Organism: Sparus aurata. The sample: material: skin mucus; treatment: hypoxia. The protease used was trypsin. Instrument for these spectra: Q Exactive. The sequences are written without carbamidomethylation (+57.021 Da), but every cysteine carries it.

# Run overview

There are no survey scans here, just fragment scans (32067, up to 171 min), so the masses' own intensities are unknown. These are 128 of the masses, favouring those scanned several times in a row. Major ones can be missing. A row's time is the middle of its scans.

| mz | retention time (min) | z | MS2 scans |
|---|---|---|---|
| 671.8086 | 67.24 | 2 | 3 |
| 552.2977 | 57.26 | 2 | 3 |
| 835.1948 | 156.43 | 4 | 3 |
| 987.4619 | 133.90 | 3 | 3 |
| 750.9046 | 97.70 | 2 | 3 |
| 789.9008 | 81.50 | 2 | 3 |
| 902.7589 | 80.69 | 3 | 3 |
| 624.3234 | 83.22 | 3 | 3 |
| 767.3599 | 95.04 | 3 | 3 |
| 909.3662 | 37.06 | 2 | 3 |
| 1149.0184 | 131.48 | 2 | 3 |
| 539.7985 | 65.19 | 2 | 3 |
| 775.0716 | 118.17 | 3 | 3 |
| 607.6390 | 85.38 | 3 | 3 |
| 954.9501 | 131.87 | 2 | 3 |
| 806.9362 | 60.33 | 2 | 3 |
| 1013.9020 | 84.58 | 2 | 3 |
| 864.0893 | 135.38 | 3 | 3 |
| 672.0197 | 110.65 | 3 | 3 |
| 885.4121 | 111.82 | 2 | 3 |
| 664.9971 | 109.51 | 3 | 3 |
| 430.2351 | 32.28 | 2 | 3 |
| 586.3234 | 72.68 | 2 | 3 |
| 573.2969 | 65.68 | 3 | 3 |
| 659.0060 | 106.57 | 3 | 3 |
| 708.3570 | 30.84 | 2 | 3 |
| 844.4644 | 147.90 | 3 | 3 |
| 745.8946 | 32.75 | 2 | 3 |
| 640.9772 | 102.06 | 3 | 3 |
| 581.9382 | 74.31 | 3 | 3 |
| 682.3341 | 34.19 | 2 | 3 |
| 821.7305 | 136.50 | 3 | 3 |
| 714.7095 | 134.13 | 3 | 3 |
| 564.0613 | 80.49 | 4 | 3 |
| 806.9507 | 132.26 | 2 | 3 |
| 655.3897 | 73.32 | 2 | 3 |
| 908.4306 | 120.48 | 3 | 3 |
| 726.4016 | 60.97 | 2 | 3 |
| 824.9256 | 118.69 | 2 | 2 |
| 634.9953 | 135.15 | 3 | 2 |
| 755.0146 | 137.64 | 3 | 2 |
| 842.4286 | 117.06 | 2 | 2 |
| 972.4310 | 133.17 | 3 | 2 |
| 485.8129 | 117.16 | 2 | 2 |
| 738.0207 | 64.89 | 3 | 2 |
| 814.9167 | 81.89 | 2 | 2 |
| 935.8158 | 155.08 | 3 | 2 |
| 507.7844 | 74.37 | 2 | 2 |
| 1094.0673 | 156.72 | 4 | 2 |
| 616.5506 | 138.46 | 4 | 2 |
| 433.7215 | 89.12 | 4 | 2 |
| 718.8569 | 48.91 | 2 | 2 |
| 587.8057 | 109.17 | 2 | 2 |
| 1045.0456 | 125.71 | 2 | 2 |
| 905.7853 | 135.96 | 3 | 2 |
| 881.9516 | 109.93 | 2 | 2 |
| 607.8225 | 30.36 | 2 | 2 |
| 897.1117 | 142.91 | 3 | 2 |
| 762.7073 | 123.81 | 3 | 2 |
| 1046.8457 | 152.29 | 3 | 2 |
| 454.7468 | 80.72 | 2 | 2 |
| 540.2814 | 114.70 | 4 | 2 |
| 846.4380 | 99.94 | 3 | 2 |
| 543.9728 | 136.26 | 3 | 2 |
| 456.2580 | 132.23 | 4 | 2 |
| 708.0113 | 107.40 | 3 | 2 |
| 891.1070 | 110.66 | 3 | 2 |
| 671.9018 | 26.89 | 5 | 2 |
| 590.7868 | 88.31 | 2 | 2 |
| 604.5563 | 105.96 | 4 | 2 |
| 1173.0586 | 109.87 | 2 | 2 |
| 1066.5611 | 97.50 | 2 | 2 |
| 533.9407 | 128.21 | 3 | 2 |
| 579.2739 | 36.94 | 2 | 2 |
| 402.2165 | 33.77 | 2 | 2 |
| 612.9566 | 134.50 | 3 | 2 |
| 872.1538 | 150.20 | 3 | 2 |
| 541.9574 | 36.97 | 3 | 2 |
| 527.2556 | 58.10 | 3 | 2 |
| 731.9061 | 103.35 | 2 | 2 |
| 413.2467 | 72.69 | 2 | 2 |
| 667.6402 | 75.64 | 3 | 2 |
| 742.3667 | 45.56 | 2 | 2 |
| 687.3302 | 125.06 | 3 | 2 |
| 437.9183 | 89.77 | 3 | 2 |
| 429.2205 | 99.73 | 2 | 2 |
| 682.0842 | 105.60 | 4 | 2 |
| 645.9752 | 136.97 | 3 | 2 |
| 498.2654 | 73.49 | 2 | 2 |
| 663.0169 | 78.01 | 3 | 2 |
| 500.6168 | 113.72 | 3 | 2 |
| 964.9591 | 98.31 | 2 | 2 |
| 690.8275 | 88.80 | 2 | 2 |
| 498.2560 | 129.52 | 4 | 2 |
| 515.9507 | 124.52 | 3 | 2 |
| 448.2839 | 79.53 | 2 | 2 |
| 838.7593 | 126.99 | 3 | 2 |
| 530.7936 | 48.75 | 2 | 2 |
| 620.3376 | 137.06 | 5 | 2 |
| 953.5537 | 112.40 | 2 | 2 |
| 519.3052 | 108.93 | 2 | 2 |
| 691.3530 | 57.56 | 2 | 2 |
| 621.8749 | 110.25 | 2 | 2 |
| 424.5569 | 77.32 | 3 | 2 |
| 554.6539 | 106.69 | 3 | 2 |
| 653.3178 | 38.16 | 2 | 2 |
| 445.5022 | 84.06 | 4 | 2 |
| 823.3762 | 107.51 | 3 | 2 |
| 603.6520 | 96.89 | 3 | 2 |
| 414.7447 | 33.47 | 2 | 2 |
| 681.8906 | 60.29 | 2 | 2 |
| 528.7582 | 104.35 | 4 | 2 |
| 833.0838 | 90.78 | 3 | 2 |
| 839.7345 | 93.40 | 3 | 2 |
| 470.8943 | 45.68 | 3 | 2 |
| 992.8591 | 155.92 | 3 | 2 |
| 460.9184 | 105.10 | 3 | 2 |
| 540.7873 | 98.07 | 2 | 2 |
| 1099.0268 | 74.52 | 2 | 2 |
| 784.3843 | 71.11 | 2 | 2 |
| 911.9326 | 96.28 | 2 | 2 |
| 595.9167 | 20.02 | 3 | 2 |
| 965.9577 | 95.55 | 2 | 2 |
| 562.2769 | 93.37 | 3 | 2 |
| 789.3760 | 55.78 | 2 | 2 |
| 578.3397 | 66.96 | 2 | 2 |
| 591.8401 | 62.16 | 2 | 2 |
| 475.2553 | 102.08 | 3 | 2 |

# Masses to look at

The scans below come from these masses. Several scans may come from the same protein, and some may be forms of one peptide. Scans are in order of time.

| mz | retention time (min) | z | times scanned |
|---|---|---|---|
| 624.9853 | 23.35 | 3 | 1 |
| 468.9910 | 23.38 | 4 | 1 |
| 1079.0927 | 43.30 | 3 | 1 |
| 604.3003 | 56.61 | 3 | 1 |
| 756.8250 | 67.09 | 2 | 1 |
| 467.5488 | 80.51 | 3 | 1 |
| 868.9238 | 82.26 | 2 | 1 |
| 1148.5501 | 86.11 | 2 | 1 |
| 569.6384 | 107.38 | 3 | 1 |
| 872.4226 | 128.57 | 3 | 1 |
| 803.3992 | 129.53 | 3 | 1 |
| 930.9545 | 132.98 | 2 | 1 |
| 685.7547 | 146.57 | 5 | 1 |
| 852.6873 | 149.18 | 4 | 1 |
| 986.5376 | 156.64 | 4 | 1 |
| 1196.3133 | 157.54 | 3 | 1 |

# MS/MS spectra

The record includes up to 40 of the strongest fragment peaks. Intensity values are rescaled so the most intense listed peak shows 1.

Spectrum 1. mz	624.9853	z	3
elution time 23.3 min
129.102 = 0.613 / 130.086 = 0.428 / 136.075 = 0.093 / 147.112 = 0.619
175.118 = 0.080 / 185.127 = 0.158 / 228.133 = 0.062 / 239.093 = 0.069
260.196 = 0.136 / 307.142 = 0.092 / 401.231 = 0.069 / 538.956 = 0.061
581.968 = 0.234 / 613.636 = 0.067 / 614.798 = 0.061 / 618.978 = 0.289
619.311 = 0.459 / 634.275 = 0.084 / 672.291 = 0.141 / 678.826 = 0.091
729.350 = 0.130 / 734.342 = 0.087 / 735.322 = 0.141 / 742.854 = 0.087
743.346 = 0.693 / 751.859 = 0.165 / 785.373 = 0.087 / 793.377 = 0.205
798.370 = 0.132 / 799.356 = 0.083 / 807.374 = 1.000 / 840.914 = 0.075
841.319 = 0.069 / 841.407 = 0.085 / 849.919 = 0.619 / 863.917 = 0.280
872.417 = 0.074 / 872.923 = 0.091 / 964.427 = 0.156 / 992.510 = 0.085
Matched peaks:
147.112 → y(1)
260.196 → y(2)
401.231 → y(6)(2+)
538.956 → y(13)(3+)
581.968 → y(14)(3+)
672.291 → b(5)
785.373 → b(6)
614.798 → b(10)(2+)
678.826 → b(11)(2+)
743.346 → b(12)(2+)
807.374 → b(13)(2+)
863.917 → b(14)(2+)
129.102 → y(1)-H2O
130.086 → y(1)-NH3
734.342 → b(12)-H2O(2+)
798.370 → b(13)-H2O(2+)
618.978 → precursor-H2O(3+)
619.311 → precursor-NH3(3+)
Likeliest peptide: EEREQLSAERQEQIK
Posterior probability: 99%
From: Structural maintenance of chromosomes protein (SMC3, A0A671VZ42)

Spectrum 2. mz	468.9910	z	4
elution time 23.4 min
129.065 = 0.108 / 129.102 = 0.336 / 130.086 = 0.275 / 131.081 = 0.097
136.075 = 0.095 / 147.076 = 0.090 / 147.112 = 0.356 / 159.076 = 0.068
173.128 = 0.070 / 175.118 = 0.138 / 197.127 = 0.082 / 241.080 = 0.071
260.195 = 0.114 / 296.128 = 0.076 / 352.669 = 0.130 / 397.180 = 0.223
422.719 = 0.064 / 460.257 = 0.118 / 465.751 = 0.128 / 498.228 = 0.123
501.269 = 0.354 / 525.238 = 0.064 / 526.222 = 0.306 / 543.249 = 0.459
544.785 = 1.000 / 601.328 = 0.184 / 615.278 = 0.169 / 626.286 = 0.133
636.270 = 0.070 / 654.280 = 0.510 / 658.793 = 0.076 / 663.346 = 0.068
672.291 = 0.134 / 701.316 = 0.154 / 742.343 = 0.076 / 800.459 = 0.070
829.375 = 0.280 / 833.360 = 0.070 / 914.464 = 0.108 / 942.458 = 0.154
Same neutral mass as scan 1, in a different charge state and at about the same time. Recurring here: scan 1's b(5), y(1) and y(2).
Matched peaks:
147.112 → y(1)
260.195 → y(2)
465.751 → y(7)(2+)
501.269 → y(8)(2+)
544.785 → y(9)(2+)
601.328 → y(10)(2+)
672.291 → b(5)
129.102 → y(1)-H2O
130.086 → y(1)-NH3
241.080 → b(2)-H2O
397.180 → b(3)-H2O
526.222 → b(4)-H2O
654.280 → b(5)-H2O
131.081 → int. SA-CO
159.076 → int. SA
543.249 → int. EREQ
Likeliest peptide: EEREQLSAERQEQIK
Posterior probability: 90%
From: Structural maintenance of chromosomes protein (SMC3, A0A671VZ42)

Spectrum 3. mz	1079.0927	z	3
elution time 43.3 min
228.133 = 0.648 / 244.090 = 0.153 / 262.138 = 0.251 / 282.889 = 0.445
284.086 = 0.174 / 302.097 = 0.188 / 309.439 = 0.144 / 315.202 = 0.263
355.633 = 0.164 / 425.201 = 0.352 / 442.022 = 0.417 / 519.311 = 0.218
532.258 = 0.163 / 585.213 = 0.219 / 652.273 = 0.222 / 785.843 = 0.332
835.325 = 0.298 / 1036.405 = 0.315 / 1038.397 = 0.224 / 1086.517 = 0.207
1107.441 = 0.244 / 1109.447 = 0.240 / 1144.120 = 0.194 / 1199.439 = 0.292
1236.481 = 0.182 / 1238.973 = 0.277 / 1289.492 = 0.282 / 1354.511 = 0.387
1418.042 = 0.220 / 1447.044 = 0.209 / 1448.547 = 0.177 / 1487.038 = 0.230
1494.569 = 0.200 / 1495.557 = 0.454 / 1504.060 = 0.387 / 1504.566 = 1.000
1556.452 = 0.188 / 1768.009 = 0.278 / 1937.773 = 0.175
Matched peaks: -
Likeliest peptide: not identified

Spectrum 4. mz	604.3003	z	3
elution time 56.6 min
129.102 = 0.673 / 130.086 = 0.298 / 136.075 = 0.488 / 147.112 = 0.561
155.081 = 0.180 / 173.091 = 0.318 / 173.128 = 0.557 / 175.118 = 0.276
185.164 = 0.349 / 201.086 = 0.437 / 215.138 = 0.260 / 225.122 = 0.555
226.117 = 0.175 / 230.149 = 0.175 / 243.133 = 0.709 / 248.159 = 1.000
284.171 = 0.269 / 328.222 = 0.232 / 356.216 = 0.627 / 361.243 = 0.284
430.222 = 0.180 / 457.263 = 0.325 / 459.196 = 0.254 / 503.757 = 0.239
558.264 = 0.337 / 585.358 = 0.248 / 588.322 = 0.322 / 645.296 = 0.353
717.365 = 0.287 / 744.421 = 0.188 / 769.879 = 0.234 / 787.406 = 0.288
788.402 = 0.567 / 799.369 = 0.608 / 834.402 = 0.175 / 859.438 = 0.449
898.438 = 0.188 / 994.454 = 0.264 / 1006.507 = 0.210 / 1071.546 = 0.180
Matched peaks:
147.112 → y(1)
284.171 → y(2)
787.406 → y(6)
459.196 → b(4)
558.264 → b(5)
645.296 → b(6)
799.369 → b(8)
129.102 → y(1)-H2O
130.086 → y(1)-NH3
898.438 → y(7)-NH3
136.075 → imm(Y)
Likeliest peptide: ASYHVSPGPQNEFLHK
Posterior probability: 90%
From: Sulfotransferase (LOC115581374, A0A671U755)

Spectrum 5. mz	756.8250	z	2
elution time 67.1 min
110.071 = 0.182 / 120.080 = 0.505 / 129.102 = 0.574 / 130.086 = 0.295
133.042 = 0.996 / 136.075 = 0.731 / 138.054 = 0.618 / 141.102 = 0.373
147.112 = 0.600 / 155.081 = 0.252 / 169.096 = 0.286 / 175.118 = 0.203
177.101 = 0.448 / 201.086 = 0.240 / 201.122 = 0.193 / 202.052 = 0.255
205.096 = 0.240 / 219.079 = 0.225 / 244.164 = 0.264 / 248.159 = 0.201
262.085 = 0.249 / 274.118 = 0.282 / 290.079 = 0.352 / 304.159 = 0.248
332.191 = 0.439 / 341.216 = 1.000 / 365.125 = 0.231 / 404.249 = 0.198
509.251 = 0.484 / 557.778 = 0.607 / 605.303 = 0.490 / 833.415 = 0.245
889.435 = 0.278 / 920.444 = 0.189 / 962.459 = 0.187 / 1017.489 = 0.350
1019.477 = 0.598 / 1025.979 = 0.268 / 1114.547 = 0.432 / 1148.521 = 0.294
Matched peaks:
147.112 → y(1)
332.191 → y(3)
605.303 → y(5)
833.415 → y(7)
962.459 → y(8)
1019.477 → y(9)
1148.521 → y(10)
205.096 → b(2)
365.125 → b(3)
129.102 → y(1)-H2O
130.086 → y(1)-NH3
201.122 → y(2)-NH3
177.101 → a(2)
120.080 → imm(F)
133.042 → imm(C(cam))
Likeliest peptide: GFCEGEDICINAK
Posterior probability: 99%
From: Thioredoxin-interacting protein (TXNIP, A0A671WEV4)

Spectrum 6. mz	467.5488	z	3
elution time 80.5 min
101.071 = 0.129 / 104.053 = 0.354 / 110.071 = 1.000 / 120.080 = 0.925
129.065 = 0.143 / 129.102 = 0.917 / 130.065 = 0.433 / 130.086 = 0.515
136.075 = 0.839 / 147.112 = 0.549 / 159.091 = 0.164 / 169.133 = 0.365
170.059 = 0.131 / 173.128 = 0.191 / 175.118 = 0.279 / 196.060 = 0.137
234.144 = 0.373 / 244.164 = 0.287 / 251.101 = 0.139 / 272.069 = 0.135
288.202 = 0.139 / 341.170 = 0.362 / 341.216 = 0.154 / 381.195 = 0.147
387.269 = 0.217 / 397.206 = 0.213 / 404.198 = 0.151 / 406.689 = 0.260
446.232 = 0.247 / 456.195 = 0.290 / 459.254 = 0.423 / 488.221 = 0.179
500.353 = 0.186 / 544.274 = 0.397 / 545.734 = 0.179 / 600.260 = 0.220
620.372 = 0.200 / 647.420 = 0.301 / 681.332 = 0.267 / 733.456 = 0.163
Matched peaks:
147.112 → y(1)
234.144 → y(2)
397.206 → y(3)
544.274 → y(4)
681.332 → y(5)
341.170 → y(5)(2+)
406.689 → y(6)(2+)
488.221 → y(7)(2+)
545.734 → y(8)(2+)
129.102 → y(1)-H2O
130.086 → y(1)-NH3
251.101 → int. YS
104.053 → imm(M)
110.071 → imm(H)
120.080 → imm(F)
136.075 → imm(Y)
Likeliest peptide: NPVDYMHFYSK
Posterior probability: 99%
From: HD domain-containing protein (LOC115585100, A0A671W541)

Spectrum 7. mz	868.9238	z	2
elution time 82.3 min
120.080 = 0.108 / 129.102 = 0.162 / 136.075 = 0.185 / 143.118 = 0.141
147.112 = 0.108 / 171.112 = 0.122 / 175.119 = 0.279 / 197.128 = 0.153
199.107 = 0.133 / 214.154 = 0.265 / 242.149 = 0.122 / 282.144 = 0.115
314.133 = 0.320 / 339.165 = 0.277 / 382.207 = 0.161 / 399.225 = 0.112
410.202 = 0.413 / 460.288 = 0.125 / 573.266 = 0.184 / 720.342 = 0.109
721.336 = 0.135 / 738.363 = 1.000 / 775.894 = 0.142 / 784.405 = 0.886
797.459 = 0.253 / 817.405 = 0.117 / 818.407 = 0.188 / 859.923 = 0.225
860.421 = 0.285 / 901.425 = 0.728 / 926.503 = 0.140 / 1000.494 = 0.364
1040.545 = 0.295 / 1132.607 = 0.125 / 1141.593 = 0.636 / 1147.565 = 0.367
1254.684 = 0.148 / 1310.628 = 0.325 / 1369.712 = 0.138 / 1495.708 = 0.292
Matched peaks:
175.119 → y(1)
738.363 → y(7)
901.425 → y(8)
1000.494 → y(9)
1147.565 → y(10)
1310.628 → y(11)
1495.708 → y(14)
242.149 → b(2)
721.336 → y(7)-NH3
282.144 → b(3)-NH3
339.165 → b(4)-NH3
410.202 → b(5)-NH3
573.266 → b(6)-NH3
214.154 → a(2)
859.923 → precursor-H2O(2+)
860.421 → precursor-NH3(2+)
120.080 → imm(F)
136.075 → imm(Y)
Likeliest peptide: QLGGAYFVYPGASHNR
Posterior probability: 90%
From: HD domain-containing protein (LOC115585100, A0A671W541)
Probably co-isolated: GLPTDITNESHLTAIR/2 at m/z 869.46, with b(2) 171.112, y(4) 460.288, y(7) 797.459, y(8) 926.503, y(9) 1040.545, y(10) 1141.593, y(11) 1254.684, y(12) 1369.712

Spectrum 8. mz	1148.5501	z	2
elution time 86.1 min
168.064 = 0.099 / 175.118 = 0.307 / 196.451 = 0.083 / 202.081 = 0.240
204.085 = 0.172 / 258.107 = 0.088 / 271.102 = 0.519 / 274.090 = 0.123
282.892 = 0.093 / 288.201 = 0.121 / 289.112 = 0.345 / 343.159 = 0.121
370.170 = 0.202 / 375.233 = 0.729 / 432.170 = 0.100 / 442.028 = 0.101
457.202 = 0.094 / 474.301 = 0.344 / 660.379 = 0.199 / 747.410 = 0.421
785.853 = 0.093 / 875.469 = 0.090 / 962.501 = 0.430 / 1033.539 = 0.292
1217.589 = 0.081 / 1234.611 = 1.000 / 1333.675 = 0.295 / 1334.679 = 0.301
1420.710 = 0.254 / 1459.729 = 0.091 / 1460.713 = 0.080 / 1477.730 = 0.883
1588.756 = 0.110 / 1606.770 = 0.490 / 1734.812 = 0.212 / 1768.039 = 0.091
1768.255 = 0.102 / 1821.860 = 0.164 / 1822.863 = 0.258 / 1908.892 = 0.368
Matched peaks:
175.118 → y(1)
288.201 → y(2)
375.233 → y(3)
474.301 → y(4)
660.379 → y(5)
747.410 → y(6)
875.469 → y(7)
962.501 → y(8)
1033.539 → y(9)
1234.611 → y(11)
1333.675 → y(12)
1420.710 → y(13)
1477.730 → y(14)
1606.770 → y(15)
1821.860 → y(17)
1908.892 → y(18)
202.081 → b(2)
289.112 → b(3)
1217.589 → y(11)-NH3
1459.729 → y(14)-H2O
1460.713 → y(14)-NH3
1588.756 → y(15)-H2O
271.102 → b(3)-H2O
370.170 → b(4)-H2O
457.202 → b(5)-H2O
258.107 → int. QE
432.170 → int. SSQE
1334.679 → y(12) iso1
1822.863 → y(17) iso1
Likeliest peptide: SNSVSSQEGSVSNASQSWVSLR
Posterior probability: 90%
From: Thioredoxin-interacting protein (TXNIP, A0A671WEV4)

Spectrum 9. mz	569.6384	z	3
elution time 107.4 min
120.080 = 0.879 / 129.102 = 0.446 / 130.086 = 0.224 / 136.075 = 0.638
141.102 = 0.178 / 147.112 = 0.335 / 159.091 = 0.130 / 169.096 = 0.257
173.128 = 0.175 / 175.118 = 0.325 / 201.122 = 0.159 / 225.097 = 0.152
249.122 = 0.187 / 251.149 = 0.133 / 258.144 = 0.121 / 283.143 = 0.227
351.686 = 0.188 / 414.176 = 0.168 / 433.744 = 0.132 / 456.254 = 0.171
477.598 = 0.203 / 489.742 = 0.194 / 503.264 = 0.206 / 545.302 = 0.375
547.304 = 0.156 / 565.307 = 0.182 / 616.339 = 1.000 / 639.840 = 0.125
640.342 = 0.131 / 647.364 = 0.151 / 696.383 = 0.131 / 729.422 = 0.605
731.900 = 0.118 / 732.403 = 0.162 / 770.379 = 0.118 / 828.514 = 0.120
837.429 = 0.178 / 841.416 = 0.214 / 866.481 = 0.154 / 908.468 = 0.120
Matched peaks:
175.118 → y(1)
545.302 → y(5)
616.339 → y(6)
729.422 → y(7)
866.481 → y(8)
433.744 → y(8)(2+)
547.304 → y(11)(2+)
647.364 → y(13)(2+)
477.598 → y(14)(3+)
414.176 → b(3)
770.379 → b(7)
841.416 → b(8)
489.742 → b(9)(2+)
249.122 → a(2)
173.128 → int. SI-CO
201.122 → int. SI
225.097 → int. HS
251.149 → int. HL
258.144 → int. SIG
120.080 → imm(F)
Likeliest peptide: FEHSIGVAHLAGELAR
Posterior probability: 99%
From: HD domain-containing protein (LOC115585100, A0A671W541)

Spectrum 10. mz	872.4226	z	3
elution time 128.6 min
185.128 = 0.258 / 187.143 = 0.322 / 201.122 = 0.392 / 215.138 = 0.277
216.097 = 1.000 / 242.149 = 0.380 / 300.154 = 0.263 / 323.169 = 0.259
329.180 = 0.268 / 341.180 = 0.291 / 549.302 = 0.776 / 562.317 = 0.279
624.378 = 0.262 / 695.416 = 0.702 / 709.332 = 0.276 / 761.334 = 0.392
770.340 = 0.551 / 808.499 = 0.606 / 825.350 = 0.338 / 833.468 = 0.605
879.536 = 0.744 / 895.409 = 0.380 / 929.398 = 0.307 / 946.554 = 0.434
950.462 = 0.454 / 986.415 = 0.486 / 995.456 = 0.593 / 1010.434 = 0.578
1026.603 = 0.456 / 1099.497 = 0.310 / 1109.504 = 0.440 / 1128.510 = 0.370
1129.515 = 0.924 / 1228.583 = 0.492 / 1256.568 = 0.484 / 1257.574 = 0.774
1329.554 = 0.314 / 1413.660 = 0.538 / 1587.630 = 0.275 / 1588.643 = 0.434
Matched peaks:
562.317 → y(6)
833.468 → y(9)
995.456 → b(11)
1109.504 → b(13)
Likeliest peptide: SNSLPHSAGSGGGIGSGIMDSAIATGVSK
Posterior probability: 60%
From: WD repeat-containing protein 20 (WDR20, A0A671V5E5), if the peptide is right

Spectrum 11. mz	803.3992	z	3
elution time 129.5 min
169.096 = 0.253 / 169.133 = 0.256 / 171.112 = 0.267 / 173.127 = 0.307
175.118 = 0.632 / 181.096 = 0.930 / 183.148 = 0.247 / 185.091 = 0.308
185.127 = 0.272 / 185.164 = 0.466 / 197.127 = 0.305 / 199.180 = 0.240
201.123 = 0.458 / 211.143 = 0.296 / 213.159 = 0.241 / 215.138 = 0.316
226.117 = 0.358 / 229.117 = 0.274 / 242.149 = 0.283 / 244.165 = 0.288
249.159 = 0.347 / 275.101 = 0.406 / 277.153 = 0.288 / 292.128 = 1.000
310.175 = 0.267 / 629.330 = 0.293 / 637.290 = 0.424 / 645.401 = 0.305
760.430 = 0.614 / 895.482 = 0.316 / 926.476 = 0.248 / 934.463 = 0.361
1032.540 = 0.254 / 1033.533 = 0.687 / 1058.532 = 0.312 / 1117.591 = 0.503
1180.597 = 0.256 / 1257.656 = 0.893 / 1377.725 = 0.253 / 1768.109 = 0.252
Matched peaks:
310.175 → y(2)
895.482 → y(8)
1032.540 → y(9)
1257.656 → y(11)
629.330 → y(11)(2+)
292.128 → b(2)
275.101 → b(2)-NH3
Likeliest peptide: YQYTFGFELPQHGQLVSTYK selected as M+2
Posterior probability: 90%
From: Thioredoxin-interacting protein (TXNIP, A0A671WEV4)

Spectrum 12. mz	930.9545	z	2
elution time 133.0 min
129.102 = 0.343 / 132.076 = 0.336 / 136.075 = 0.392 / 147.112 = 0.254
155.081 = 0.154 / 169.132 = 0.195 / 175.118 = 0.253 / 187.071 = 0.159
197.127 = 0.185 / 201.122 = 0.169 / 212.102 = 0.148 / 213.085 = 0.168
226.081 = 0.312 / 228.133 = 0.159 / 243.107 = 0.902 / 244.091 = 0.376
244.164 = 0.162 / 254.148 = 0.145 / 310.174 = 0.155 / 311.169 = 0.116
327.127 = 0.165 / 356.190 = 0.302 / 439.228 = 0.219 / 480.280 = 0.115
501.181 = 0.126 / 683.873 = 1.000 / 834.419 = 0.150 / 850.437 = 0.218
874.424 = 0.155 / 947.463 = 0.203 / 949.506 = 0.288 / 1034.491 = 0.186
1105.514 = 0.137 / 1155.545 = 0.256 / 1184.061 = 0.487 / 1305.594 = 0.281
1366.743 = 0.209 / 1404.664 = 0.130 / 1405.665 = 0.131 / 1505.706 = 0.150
Matched peaks:
147.112 → y(1)
310.174 → y(2)
480.280 → y(4)
1105.514 → y(9)
1305.594 → y(11)
1404.664 → y(12)
1505.706 → y(13)
243.107 → b(2)
356.190 → b(3)
129.102 → y(1)-H2O
226.081 → b(2)-NH3
439.228 → b(4)-H2O
136.075 → imm(Y)
1405.665 → y(12) iso1
Likeliest peptide: NQLTVAEAEYFDAVYK
Posterior probability: 99%
From: Sulfotransferase (LOC115581374, A0A671U755)

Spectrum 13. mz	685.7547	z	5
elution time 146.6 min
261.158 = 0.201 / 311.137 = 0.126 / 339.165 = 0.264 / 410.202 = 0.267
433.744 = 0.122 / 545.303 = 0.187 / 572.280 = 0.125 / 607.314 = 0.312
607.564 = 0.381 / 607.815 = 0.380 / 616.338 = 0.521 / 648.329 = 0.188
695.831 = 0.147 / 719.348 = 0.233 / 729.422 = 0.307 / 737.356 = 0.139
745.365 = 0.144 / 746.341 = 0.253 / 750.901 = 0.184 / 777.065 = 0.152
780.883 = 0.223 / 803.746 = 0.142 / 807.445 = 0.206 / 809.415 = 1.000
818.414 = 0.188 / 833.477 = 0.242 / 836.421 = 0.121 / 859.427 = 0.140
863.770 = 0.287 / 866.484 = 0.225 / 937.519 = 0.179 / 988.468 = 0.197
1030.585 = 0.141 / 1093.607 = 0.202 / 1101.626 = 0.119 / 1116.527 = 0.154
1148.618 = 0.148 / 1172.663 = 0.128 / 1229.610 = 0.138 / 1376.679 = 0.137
Against scan 9, this peptide measures about 1717.84 Da heavier. Recurring here: scan 9's y(5), y(6), y(7), y(8) and y(8)(2+).
Matched peaks:
545.303 → y(5)
616.338 → y(6)
729.422 → y(7)
866.484 → y(8)
433.744 → y(8)(2+)
937.519 → y(9)
1093.607 → y(11)
777.065 → y(22)(3+)
809.415 → y(23)(3+)
863.770 → y(24)(3+)
737.356 → b(7)
836.421 → b(8)
339.165 → b(4)-NH3
410.202 → b(5)-NH3
572.280 → b(6)-H2O
719.348 → b(7)-H2O
818.414 → b(8)-H2O
311.137 → int. YF
Likeliest peptide: QLGGAYFVYPGASHNRFEHSIGVAHLAGELAR
Posterior probability: 90%
From: HD domain-containing protein (LOC115585100, A0A671W541)

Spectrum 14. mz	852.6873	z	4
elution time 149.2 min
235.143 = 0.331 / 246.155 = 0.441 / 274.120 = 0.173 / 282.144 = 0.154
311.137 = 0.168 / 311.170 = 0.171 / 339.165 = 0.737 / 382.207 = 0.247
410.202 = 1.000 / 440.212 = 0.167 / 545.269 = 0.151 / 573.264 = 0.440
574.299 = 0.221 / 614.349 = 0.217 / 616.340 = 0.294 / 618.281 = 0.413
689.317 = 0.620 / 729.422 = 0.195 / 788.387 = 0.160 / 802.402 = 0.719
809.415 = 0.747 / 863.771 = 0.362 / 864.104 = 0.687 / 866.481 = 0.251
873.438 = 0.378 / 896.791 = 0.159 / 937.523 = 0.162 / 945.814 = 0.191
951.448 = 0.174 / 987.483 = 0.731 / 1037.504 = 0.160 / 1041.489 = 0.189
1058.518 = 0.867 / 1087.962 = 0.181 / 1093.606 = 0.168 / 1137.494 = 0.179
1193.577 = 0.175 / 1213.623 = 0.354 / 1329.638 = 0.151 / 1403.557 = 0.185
Relative to scan 13, the neutral mass is about 17.02 Da lighter. Shared peaks include scan 13's y(6), y(7), y(8), y(9), y(11), y(23)(3+) and y(24)(3+).
Matched peaks:
246.155 → y(2)
616.340 → y(6)
729.422 → y(7)
866.481 → y(8)
937.523 → y(9)
1093.606 → y(11)
1213.623 → y(23)(2+)
809.415 → y(23)(3+)
863.771 → y(24)(3+)
896.791 → y(25)(3+)
945.814 → y(26)(3+)
282.144 → b(3)
339.165 → b(4)
410.202 → b(5)
573.264 → b(6)
311.170 → a(4)
382.207 → a(5)
545.269 → a(6)
311.137 → int. YF
864.104 → y(24)(3+) iso1
Likeliest peptide: [Gln->pyro-Glu]-QLGGAYFVYPGASHNRFEHSIGVAHLAGELAR
Posterior probability: 90%
From: HD domain-containing protein (LOC115585100, A0A671W541)

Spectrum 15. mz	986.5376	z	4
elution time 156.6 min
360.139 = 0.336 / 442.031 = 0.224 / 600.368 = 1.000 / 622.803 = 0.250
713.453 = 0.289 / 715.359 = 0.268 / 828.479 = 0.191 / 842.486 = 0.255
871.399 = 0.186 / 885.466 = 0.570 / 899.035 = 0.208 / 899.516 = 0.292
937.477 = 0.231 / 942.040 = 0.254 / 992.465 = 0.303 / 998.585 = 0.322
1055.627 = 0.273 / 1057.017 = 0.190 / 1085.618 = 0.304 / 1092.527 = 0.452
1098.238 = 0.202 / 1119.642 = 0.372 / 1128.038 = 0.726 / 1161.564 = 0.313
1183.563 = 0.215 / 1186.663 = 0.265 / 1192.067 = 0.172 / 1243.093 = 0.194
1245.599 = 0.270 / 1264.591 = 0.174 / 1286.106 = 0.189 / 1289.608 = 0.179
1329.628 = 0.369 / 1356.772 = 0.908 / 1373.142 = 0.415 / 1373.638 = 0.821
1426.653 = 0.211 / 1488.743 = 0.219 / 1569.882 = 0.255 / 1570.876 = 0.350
Matched peaks:
600.368 → y(5)
713.453 → y(6)
828.479 → y(7)
899.516 → y(8)
998.585 → y(9)
1085.618 → y(10)
1186.663 → y(11)
1356.772 → y(13)
1569.882 → y(15)
942.040 → y(18)(2+)
1119.642 → y(21)(2+)
715.359 → b(7)
885.466 → b(9)
622.803 → b(12)(2+)
1373.638 → b(13)-H2O
360.139 → int. TEE
1570.876 → y(15) iso1
Likeliest peptide: TGEGKIEGITEEFSNLELLSLINVGLTSVADIPKLDK
Posterior probability: 90%
From: Acidic leucine-rich nuclear phosphoprotein 32 family member (LOC115590221, A0A671UQS4)

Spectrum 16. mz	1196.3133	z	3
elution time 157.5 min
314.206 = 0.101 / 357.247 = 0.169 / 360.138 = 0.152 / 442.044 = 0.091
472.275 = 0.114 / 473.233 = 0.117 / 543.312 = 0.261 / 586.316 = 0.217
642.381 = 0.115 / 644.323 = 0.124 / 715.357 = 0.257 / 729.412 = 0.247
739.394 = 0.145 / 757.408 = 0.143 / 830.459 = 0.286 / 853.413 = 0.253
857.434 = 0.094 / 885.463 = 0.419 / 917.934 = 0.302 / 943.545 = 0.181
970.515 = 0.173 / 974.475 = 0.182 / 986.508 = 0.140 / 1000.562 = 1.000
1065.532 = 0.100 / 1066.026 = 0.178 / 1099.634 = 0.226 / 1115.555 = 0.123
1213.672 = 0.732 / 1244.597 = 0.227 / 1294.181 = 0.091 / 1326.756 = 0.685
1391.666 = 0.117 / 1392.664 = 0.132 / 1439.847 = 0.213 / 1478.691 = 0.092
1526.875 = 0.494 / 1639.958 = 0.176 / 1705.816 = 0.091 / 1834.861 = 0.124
Against scan 15, this peptide measures about 356.20 Da lighter. The peaks in common include scan 15's b(7) and b(9). Shifted by that mass: scan 15's y(6) to 357.247 (y(3) here), y(7) to 472.275 (y(4) here), y(8) to 543.312 (y(5) here), y(9) to 642.381 (y(6) here), y(10) to 729.412 (y(7) here).
Matched peaks:
357.247 → y(3)
472.275 → y(4)
543.312 → y(5)
642.381 → y(6)
729.412 → y(7)
830.459 → y(8)
943.545 → y(9)
1000.562 → y(10)
1099.634 → y(11)
1213.672 → y(12)
1326.756 → y(13)
1439.847 → y(14)
1526.875 → y(15)
1639.958 → y(16)
473.233 → b(5)
586.316 → b(6)
715.357 → b(7)
885.463 → b(9)
986.508 → b(10)
1115.555 → b(11)
1244.597 → b(12)
1391.666 → b(13)
1478.691 → b(14)
1705.816 → b(16)
853.413 → b(16)(2+)
1834.861 → b(17)
917.934 → b(17)(2+)
974.475 → b(18)(2+)
1294.181 → b(24)(2+)
1065.532 → b(20)-H2O(2+)
1066.026 → b(20)-NH3(2+)
314.206 → int. LLS
360.138 → int. TEE
1392.664 → b(13) iso1
Likeliest peptide: TGEGKIEGITEEFSNLELLSLINVGLTSVADIPK
Posterior probability: 99%
From: Acidic leucine-rich nuclear phosphoprotein 32 family member (LOC115590221, A0A671UQS4)

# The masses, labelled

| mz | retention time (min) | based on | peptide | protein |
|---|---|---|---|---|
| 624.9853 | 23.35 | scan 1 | EEREQLSAERQEQIK | SMC3 |
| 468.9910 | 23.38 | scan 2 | EEREQLSAERQEQIK | SMC3 |
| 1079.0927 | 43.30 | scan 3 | unknown | - |
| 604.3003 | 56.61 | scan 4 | ASYHVSPGPQNEFLHK | Sulfotransferase (A0A671U755) |
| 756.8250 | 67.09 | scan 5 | GFCEGEDICINAK | TXNIP |
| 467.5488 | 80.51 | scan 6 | NPVDYMHFYSK | HD domain-containing protein (A0A671W541) |
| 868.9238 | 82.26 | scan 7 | QLGGAYFVYPGASHNR | HD domain-containing protein (A0A671W541) |
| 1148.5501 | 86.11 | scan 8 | SNSVSSQEGSVSNASQSWVSLR | TXNIP |
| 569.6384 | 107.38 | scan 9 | FEHSIGVAHLAGELAR | HD domain-containing protein (A0A671W541) |
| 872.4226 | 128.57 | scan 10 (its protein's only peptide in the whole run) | SNSLPHSAGSGGGIGSGIMDSAIATGVSK (uncertain) | WDR20, if the peptide is right (rests on one peptide) |
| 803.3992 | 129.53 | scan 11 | YQYTFGFELPQHGQLVSTYK selected as M+2 | TXNIP |
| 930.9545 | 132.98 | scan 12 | NQLTVAEAEYFDAVYK | Sulfotransferase (A0A671U755) |
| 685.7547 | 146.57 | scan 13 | QLGGAYFVYPGASHNRFEHSIGVAHLAGELAR | HD domain-containing protein (A0A671W541) |
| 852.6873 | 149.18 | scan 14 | [Gln->pyro-Glu]-QLGGAYFVYPGASHNRFEHSIGVAHLAGELAR | HD domain-containing protein (A0A671W541) |
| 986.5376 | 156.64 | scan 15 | TGEGKIEGITEEFSNLELLSLINVGLTSVADIPKLDK | Acidic leucine-rich nuclear phosphoprotein 32 family member (A0A671UQS4) |
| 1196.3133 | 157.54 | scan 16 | TGEGKIEGITEEFSNLELLSLINVGLTSVADIPK | Acidic leucine-rich nuclear phosphoprotein 32 family member (A0A671UQS4) |

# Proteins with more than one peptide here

- Scans 4 and 12: 2 peptides of Sulfotransferase (LOC115581374, A0A671U755). These scans cover residues 132-147 and 251-266 of its 279 residues.
- Scans 5, 8 and 11: 3 peptides of Thioredoxin-interacting protein (TXNIP, A0A671WEV4). These scans cover residues 99-118, 191-203 and 308-329 of its 396 residues.
- Scans 6, 7, 9, 13 and 14: 4 peptides of HD domain-containing protein (LOC115585100, A0A671W541). These scans cover residues 60-91 and 394-404 of its 473 residues.
- Scans 15 and 16: 2 peptides of Acidic leucine-rich nuclear phosphoprotein 32 family member (LOC115590221, A0A671UQS4). These scans cover residues 29-65 of its 254 residues.